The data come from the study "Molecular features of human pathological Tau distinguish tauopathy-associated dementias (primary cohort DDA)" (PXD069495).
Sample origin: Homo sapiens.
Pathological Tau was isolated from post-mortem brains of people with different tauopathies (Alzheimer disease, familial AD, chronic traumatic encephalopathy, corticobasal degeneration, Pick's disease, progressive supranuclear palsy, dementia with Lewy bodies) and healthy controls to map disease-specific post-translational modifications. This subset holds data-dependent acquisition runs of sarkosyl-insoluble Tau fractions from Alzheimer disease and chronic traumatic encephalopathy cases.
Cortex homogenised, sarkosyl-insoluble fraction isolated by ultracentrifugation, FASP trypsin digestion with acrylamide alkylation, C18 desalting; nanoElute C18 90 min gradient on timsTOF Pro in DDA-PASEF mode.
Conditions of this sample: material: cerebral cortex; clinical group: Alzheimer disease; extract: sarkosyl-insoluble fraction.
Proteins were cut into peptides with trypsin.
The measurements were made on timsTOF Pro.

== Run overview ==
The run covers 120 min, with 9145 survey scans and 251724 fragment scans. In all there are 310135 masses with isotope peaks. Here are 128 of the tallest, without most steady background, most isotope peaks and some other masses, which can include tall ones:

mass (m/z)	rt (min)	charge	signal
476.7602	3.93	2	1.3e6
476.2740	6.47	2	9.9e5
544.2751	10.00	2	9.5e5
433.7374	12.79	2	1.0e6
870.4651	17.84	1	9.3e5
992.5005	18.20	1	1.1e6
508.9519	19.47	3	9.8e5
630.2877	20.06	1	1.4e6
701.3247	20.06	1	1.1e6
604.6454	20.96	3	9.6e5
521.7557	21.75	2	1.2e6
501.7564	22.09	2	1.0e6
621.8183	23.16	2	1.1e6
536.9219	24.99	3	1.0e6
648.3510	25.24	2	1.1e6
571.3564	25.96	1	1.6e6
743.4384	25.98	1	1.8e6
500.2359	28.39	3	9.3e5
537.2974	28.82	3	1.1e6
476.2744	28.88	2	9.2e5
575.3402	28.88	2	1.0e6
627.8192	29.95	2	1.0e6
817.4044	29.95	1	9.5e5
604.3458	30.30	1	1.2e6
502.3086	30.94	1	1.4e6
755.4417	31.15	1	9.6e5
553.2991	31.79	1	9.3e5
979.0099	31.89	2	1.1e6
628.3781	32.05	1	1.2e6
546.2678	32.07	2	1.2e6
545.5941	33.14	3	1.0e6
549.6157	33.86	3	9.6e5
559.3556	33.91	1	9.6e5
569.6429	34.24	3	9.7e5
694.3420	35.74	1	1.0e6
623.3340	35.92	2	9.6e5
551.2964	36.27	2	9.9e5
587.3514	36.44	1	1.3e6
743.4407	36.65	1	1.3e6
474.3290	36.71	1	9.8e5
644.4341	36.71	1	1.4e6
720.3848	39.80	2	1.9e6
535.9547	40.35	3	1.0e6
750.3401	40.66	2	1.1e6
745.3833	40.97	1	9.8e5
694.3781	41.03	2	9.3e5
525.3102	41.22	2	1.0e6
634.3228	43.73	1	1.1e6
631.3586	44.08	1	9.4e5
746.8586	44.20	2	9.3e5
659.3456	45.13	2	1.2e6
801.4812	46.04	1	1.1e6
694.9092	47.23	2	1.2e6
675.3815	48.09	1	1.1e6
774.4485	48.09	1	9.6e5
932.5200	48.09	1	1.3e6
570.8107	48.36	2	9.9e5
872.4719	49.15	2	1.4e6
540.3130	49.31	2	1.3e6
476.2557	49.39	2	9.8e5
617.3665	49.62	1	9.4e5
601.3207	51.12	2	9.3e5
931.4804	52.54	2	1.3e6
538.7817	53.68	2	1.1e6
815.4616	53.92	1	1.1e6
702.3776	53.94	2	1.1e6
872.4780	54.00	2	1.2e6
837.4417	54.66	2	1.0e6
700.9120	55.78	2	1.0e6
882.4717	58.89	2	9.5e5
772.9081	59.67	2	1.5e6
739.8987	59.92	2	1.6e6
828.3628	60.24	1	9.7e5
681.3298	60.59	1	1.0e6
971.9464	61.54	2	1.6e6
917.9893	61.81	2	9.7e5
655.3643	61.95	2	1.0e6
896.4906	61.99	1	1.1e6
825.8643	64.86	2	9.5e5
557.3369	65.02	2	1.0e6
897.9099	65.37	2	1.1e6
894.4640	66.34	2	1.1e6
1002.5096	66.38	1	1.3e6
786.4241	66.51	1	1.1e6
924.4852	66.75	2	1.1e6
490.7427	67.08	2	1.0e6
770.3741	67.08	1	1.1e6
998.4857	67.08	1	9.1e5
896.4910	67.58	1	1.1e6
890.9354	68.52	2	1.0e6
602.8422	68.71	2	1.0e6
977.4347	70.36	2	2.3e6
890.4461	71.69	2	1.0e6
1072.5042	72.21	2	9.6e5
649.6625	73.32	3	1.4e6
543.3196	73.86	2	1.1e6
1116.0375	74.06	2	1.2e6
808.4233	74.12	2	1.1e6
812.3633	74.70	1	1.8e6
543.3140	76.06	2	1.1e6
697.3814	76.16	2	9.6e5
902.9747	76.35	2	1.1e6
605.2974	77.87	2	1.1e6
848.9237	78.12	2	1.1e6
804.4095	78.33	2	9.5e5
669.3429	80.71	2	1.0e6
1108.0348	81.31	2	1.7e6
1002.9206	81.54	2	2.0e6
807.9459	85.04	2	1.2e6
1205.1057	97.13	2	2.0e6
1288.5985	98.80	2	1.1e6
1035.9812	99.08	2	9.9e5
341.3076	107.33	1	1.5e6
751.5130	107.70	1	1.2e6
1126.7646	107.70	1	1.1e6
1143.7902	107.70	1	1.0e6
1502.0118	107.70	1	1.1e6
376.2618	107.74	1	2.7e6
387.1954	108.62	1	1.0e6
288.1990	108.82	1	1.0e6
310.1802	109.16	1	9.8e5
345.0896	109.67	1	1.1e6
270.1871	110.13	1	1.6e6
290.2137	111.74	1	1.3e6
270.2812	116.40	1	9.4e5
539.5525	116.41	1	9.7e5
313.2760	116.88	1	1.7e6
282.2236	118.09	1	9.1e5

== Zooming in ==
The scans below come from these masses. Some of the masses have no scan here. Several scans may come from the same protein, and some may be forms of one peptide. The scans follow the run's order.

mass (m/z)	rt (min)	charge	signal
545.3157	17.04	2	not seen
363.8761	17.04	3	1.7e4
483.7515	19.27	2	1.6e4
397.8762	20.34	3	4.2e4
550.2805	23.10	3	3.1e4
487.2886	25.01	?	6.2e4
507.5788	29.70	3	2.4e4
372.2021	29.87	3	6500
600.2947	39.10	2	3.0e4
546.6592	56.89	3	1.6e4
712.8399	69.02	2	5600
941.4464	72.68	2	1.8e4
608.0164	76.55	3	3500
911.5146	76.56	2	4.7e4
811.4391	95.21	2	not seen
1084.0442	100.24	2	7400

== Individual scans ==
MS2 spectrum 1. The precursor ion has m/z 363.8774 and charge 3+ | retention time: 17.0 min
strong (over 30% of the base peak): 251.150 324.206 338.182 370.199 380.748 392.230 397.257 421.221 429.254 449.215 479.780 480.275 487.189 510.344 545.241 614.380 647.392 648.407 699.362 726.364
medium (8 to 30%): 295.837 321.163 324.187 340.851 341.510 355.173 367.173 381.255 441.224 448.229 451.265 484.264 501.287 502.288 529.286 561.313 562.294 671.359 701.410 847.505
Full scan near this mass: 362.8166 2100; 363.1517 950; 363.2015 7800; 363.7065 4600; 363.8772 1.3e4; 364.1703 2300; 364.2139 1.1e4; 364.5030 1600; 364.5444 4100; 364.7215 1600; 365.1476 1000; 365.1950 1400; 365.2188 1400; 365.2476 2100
Ion assignments:
y5(2+) 324.206
b6-18(2+) 338.182
y6(2+) 380.748
y3 397.257
int(SLHL) 451.265
y8-17(2+) 479.780
y4 510.344
y5 647.392
y7 847.505
Leading candidate: NQSLHLHLK
Confidence in the match: confident

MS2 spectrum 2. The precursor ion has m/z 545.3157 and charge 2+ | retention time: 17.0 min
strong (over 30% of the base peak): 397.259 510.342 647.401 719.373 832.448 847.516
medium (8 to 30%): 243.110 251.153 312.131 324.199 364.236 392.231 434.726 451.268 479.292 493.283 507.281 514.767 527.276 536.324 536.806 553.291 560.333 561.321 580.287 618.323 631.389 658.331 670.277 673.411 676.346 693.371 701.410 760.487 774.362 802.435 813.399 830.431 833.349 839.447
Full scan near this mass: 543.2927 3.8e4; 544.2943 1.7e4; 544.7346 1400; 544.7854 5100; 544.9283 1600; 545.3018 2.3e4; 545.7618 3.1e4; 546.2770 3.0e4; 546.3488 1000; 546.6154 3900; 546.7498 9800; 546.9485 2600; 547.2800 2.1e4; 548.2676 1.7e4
Same neutral mass as scan 1, at another charge and at about the same time. Shared peaks include scan 1's y3, y4, y5 and y7.
Ion assignments:
b2 243.110
int(LH) 251.153
b3-18 312.131
int(LHL) 364.236
y3 397.259
int(SLHL) 451.268
y8-18(2+) 479.292
y4 510.342
prec-17(2+) 536.806
b5 580.287
y5 647.401
b6-17 676.346
b6 693.371
y6 760.487
a7 802.435
b7-17 813.399
b7 830.431
y7 847.516
Leading candidate: NQSLHLHLK
Confidence in the match: confident

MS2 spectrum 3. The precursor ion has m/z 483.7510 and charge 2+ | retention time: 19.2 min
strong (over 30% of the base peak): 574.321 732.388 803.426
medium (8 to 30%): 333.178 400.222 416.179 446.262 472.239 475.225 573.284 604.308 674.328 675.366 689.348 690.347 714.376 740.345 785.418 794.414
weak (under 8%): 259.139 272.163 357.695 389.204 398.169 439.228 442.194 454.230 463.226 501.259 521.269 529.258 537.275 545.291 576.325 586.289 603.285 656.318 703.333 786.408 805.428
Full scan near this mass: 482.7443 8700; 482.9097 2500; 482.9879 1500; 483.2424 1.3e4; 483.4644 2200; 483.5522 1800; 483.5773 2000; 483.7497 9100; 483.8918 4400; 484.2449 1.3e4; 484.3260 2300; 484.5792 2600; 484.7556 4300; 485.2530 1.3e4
Ion assignments:
y3 333.178
y8-18(2+) 357.695
y4 446.262
y6 574.321
y7 675.366
y8-18 714.376
y8 732.388
y9-18 785.418
y9-17 786.408
y9 803.426
Leading candidate: YAGTGALEGK
Confidence in the match: confident

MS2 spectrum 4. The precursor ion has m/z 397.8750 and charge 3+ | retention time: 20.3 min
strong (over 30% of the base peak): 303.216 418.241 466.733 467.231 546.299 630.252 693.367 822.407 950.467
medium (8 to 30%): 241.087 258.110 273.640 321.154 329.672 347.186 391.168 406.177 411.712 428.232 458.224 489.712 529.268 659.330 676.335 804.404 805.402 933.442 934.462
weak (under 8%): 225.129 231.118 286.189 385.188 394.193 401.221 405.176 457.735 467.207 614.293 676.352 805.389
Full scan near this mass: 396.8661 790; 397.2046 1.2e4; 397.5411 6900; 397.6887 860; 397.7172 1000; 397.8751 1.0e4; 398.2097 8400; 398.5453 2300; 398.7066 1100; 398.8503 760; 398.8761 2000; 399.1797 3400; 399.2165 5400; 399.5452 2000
Ion assignments:
int(QE) 258.110
y2-17 286.189
y2 303.216
y5(2+) 347.186
y3-17 401.221
int(QEF) 405.176
y6(2+) 411.712
y3 418.241
y7-18(2+) 466.733
y7-17(2+) 467.231
y4-17 529.268
y4 546.299
y5-17 676.335
y5 693.367
y6-18 804.404
y6-17 805.389
y6 822.407
y7-17 933.442
y7 950.467
Leading candidate: AGIQEFQDKR
Confidence in the match: confident

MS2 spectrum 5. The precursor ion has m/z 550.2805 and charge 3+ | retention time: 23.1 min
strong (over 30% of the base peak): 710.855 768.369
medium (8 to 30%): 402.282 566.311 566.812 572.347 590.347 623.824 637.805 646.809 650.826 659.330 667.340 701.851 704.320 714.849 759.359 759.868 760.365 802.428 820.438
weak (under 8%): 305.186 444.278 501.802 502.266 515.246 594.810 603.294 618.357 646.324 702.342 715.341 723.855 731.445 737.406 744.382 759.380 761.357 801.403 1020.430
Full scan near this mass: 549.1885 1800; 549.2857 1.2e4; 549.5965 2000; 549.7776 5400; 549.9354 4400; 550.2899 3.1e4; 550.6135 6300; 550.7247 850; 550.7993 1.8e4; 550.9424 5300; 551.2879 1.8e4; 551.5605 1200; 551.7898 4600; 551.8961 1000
Ion assignments:
y3 402.282
y7(2+) 444.278
y9(2+) 566.311
y5 618.357
y10(2+) 623.824
y11(2+) 667.340
y12-18(2+) 701.851
y12-17(2+) 702.342
y12(2+) 710.855
y6 731.445
y13-18(2+) 759.359
y13-18(2+) 13C 759.868
y13-18(2+) 13C2 760.365
y13(2+) 768.369
Leading candidate: IDSSDEDRISEVRK
Confidence in the match: confident

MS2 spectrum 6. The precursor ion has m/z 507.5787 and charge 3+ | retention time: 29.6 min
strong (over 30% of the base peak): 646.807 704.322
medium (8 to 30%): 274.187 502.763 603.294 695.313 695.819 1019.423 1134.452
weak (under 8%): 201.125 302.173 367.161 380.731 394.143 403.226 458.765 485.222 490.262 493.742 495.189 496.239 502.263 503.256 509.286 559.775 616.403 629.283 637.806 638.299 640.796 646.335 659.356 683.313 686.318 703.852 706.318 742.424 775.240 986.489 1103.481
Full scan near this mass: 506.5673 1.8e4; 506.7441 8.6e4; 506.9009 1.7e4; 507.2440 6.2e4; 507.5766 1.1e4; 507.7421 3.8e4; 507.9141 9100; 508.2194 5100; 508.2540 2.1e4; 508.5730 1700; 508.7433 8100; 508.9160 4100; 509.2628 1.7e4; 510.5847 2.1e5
Relative to scan 5, the neutral mass is about 128.11 Da lighter. Moved by the same mass, divided by the ion's charge: scan 5's y5 to 490.262 (y4 here), y9(2+) to 502.263 (y8(2+) here), y10(2+) to 559.775 (y9(2+) here), y11(2+) to 603.294 (y10(2+) here), y12(2+) to 646.807 (y11(2+) here).
Ion assignments:
a2 201.125
y2 274.187
y5(2+) 302.173
y3 403.226
y4 490.262
y8-17(2+) 493.742
y8(2+) 502.263
y9(2+) 559.775
y10(2+) 603.294
y11-18(2+) 637.806
y11-17(2+) 638.299
y11(2+) 646.807
y12-18(2+) 695.313
y12-18(2+) 13C 695.819
y12(2+) 704.322
y6-17 742.424
y8-17 986.489
Leading candidate: IDSSDEDRISEVR
Confidence in the match: confident

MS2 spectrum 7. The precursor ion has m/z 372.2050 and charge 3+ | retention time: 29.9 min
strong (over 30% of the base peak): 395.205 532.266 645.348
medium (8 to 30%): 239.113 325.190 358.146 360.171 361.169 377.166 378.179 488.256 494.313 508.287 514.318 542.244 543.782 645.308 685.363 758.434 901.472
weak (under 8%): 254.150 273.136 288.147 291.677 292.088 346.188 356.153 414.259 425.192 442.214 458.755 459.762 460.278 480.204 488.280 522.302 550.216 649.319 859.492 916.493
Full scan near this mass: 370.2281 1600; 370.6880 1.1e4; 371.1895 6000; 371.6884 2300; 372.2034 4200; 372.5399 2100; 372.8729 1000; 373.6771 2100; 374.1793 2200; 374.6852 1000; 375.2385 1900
Ion assignments:
y3-17 378.179
y3 395.205
y8(2+) 458.755
y4 532.266
y5 645.348
y6 758.434
y7 859.492
y8 916.493
Leading candidate: TPGTLLHYGR
Confidence in the match: confident

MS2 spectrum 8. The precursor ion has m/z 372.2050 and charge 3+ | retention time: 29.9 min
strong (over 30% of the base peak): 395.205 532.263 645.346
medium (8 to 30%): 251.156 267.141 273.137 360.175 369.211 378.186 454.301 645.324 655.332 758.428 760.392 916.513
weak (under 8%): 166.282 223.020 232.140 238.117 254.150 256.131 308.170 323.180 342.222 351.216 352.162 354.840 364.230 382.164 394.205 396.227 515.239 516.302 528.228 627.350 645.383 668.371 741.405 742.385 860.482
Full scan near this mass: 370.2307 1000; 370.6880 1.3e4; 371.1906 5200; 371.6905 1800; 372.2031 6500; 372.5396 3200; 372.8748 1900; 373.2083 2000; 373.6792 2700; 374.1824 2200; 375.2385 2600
The same precursor as scan 7 and at about the same time. Recurring here: that scan's y3, y4, y5, y6 and y8.
Ion assignments:
y2 232.140
b3-18 238.117
b3 256.131
y5(2+) 323.180
int(PGTL) 369.211
y3 395.205
y4-17 515.239
y4 532.263
y5 645.346
y6-17 741.405
y6 758.428
y8 916.513
Leading candidate: TPGTLLHYGR
Confidence in the match: confident

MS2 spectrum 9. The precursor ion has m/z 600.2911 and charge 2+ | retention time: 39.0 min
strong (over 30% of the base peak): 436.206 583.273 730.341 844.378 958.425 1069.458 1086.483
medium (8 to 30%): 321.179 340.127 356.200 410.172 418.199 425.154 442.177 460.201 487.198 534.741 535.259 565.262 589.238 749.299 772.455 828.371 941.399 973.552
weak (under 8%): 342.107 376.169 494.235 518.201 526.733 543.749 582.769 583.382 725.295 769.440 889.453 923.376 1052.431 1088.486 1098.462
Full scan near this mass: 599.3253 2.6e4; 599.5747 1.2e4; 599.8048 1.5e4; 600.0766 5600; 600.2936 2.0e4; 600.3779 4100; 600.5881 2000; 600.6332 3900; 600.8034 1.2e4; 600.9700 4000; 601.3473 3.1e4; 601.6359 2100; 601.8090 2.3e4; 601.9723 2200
Ion assignments:
y3 321.179
int(FFD) 410.172
y4-18 418.199
y4 436.206
y9-18(2+) 534.741
y9(2+) 543.749
y5-18 565.262
y5 583.273
y6 730.341
y7 844.378
y8-17 941.399
y8 958.425
y9-17 1069.458
y9 1086.483
Leading candidate: IQNNFFDSSK
Confidence in the match: confident

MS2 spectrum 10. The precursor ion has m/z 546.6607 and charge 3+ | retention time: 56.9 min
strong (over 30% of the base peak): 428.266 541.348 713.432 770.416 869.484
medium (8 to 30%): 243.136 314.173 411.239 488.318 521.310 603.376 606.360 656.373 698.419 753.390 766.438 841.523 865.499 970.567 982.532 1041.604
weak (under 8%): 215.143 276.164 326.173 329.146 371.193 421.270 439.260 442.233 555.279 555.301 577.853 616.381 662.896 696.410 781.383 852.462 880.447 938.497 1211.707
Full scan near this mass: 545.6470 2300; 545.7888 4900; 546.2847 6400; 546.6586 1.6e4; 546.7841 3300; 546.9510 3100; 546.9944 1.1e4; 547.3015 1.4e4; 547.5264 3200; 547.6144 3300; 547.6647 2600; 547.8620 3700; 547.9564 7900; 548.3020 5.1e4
Ion assignments:
a2 215.143
b2 243.136
y2 276.164
b3 314.173
int(EALG) 371.193
y7(2+) 421.270
y4 488.318
y9(2+) 521.310
y10(2+) 577.853
y11(2+) 606.360
y5 616.381
y12(2+) 662.896
y6-17 696.410
y13(2+) 698.419
y6 713.432
y7 841.523
y8 970.567
y9 1041.604
y11 1211.707
Leading candidate: LEALGLAEKPQLVTR
Confidence in the match: confident

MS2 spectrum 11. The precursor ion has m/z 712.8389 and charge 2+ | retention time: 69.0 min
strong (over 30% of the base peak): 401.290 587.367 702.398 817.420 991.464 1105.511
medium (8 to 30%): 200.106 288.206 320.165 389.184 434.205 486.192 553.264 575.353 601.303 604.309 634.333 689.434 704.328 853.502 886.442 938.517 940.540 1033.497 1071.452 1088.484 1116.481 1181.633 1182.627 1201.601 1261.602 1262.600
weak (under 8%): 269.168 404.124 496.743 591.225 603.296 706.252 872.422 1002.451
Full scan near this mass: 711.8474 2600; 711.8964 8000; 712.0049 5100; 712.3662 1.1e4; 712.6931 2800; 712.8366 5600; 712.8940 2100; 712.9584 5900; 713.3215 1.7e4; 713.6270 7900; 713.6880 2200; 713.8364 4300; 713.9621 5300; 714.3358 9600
Ion assignments:
y2 288.206
b3 320.165
y3 401.290
int(NC(pam)D) 404.124
b4 434.205
y8(2+) 553.264
y4 587.367
b5-17 591.225
y5 702.398
prec-17(2+) 704.328
b6-17 706.252
y6 817.420
y7 991.464
y8-17 1088.484
y8 1105.511
y10 1261.602
y10 13C 1262.600
Leading candidate: YGVNC(pam)DDWLLR
Confidence in the match: confident

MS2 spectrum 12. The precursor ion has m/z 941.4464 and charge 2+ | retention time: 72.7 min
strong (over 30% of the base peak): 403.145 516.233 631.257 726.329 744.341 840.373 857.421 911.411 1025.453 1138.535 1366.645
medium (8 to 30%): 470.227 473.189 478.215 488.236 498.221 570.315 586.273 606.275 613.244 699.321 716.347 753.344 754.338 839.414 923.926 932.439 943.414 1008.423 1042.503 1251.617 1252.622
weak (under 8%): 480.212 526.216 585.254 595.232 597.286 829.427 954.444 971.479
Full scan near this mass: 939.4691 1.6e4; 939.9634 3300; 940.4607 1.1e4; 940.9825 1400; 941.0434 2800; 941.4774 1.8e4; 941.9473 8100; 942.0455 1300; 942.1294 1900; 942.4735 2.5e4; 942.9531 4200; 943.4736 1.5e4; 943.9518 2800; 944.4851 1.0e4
Ion assignments:
b4 403.145
int(EDLD) 473.189
y4 478.215
a5 488.236
b5-18 498.221
b5 516.233
y5 606.275
b6-18 613.244
b6 631.257
a7 716.347
b7-18 726.329
b7 744.341
y6 753.344
a8 829.427
b8-18 839.414
y7 840.373
b8 857.421
y8 911.411
prec-18(2+) 932.439
b9-17 954.444
b9 971.479
y9-17 1008.423
y9 1025.453
b10 1042.503
y10 1138.535
y11 1251.617
y11 13C 1252.622
y12 1366.645
Leading candidate: SAEDLDLLNASFQDESK
Confidence in the match: confident

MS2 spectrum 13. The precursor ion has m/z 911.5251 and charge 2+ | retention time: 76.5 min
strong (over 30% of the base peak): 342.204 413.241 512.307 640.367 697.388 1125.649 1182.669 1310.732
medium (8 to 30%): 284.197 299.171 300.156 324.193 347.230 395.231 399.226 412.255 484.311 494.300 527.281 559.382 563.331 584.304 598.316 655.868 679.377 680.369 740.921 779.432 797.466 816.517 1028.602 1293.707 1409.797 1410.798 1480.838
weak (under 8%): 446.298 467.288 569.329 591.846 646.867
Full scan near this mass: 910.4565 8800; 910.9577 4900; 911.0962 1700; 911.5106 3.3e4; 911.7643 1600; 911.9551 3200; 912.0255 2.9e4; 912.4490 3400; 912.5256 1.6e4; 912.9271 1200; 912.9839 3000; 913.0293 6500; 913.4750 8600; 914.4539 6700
Ion assignments:
int(VIA) 284.197
int(AVQ) 299.171
b3-18 324.193
b3 342.204
y3 347.230
b4-18 395.231
int(IAVQ) 412.255
b4 413.241
y4 446.298
a5 484.311
b5-18 494.300
b5 512.307
y5 559.382
y11(2+) 563.331
y12(2+) 591.846
b6 640.367
y13-18(2+) 646.867
y13(2+) 655.868
b7-18 679.377
b7-17 680.369
b7 697.388
y15(2+) 740.921
y16(2+) 797.466
y8 816.517
y10 1028.602
y11 1125.649
y12 1182.669
y13-17 1293.707
y13 1310.732
y14 1409.797
y15 1480.838
Leading candidate: EVIAVQGPPDGTVLVSIK
Confidence in the match: confident

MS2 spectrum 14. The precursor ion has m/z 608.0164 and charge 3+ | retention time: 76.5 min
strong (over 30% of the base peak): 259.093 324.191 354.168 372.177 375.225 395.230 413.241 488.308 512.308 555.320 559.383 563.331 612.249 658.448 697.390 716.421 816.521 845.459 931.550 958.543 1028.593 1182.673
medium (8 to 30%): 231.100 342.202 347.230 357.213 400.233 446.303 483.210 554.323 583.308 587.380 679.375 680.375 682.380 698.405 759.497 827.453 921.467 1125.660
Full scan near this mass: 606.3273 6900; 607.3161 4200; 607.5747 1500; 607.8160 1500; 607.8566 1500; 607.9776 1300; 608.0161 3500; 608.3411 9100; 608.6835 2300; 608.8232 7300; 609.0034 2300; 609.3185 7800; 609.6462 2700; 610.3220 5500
Same neutral mass as scan 13, at another charge and at about the same time. Recurring here: scan 13's y3, y4, y5, y8, y10, y11, y11(2+) and y12.
Ion assignments:
b3-18 324.191
b3 342.202
y3 347.230
b4-18 395.230
b4 413.241
y4 446.303
b5 512.308
y11-18(2+) 554.323
y5 559.383
y11(2+) 563.331
int(PDGTVL) 583.308
y6 658.448
b7-18 679.375
b7 697.390
y7 759.497
y8 816.521
y9 931.550
y10 1028.593
y11 1125.660
y12 1182.673
Leading candidate: EVIAVQGPPDGTVLVSIK
Confidence in the match: confident
Probably mixed in: EELEEVIKDI (2+, m/z 608.82): b2 259.093, b3 372.177, y3 375.225, y4 488.308, y5 587.380, y6 716.421, y7 845.459, y8 958.543

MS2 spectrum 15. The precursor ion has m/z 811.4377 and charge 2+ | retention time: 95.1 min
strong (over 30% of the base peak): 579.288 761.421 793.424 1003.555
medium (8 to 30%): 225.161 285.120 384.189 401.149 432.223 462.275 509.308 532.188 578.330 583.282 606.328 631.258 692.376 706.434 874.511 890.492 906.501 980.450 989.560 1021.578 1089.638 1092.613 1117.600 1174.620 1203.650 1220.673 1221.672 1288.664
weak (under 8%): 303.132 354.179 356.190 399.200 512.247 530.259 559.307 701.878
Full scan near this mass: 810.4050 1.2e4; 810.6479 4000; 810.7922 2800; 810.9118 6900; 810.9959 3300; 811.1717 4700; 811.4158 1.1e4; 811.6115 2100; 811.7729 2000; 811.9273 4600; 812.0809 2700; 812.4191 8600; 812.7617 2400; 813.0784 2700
Ion assignments:
b3-18 285.120
b3 303.132
b4-18 384.189
y4 462.275
b5-18 512.247
b5 530.259
b6-18 583.282
y7 761.421
y8 874.511
y9-18 1003.555
y9 1021.578
y10 1092.613
y11-17 1203.650
y11 1220.673
y11 13C 1221.672
Leading candidate: TNSVQAFLGLEMLAK
Confidence in the match: confident

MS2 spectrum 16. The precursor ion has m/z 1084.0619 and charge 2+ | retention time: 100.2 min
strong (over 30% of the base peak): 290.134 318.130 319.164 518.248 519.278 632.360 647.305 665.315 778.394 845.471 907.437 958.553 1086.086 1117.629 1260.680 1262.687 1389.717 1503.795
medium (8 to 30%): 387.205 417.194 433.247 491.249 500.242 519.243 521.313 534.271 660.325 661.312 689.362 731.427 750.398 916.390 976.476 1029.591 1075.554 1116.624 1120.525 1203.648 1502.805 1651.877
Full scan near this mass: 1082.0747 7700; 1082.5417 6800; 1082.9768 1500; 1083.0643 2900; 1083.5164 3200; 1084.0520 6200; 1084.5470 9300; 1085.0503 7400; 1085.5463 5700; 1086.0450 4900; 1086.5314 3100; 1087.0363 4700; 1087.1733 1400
Ion assignments:
a2 290.134
b2 318.130
y3 319.164
int(WVT) 387.205
b3 417.194
int(TFLE) 491.249
b4 518.248
y5 519.278
int(WVTF) 534.271
y6 632.360
b5-18 647.305
b5 665.315
y7 731.427
a6 750.398
b6 778.394
y8 845.471
b7 907.437
y9 958.553
y10 1029.591
prec-17(2+) 1075.554
y11 1116.624
b10-18 1120.525
y12 1203.648
y13 1260.680
y14 1389.717
y15 1502.805
Leading candidate: MWVTFLEGSSALNVLSLN(deam)GK
Confidence in the match: probable

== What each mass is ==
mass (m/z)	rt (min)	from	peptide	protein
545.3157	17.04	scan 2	NQSLHLHLK	SYNJ1
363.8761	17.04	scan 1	NQSLHLHLK	SYNJ1
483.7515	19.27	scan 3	YAGTGALEGK	SYNJ1
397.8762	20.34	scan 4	AGIQEFQDKR	SYNJ1
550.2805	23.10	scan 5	IDSSDEDRISEVRK	SYNJ1
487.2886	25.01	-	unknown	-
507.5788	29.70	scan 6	IDSSDEDRISEVR	SYNJ1
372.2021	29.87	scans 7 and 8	TPGTLLHYGR	SYNJ1
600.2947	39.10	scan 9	IQNNFFDSSK	SYNJ1
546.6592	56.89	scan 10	LEALGLAEKPQLVTR	SYNJ1
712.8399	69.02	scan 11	YGVNC(pam)DDWLLR	SYNJ1
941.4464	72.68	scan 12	SAEDLDLLNASFQDESK	SYNJ1
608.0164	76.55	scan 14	EVIAVQGPPDGTVLVSIK	SYNJ1
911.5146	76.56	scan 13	EVIAVQGPPDGTVLVSIK	SYNJ1
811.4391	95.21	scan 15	TNSVQAFLGLEMLAK	SYNJ1
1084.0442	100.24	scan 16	MWVTFLEGSSALNVLSLN(deam)GK	SYNJ1

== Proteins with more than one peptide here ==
- Scans 1, 2, 3, 4, 5, 6, 7, 8, 9, 10, 11, 12, 13, 14, 15 and 16: 13 peptides of Synaptojanin-1 (SYNJ1, O43426). These scans cover residues 108-121, 161-169, 171-181, 390-404, 406-420, 440-449, 463-472, 569-578, 820-836, 842-851, 884-901 and 938-957 of its 1573 residues.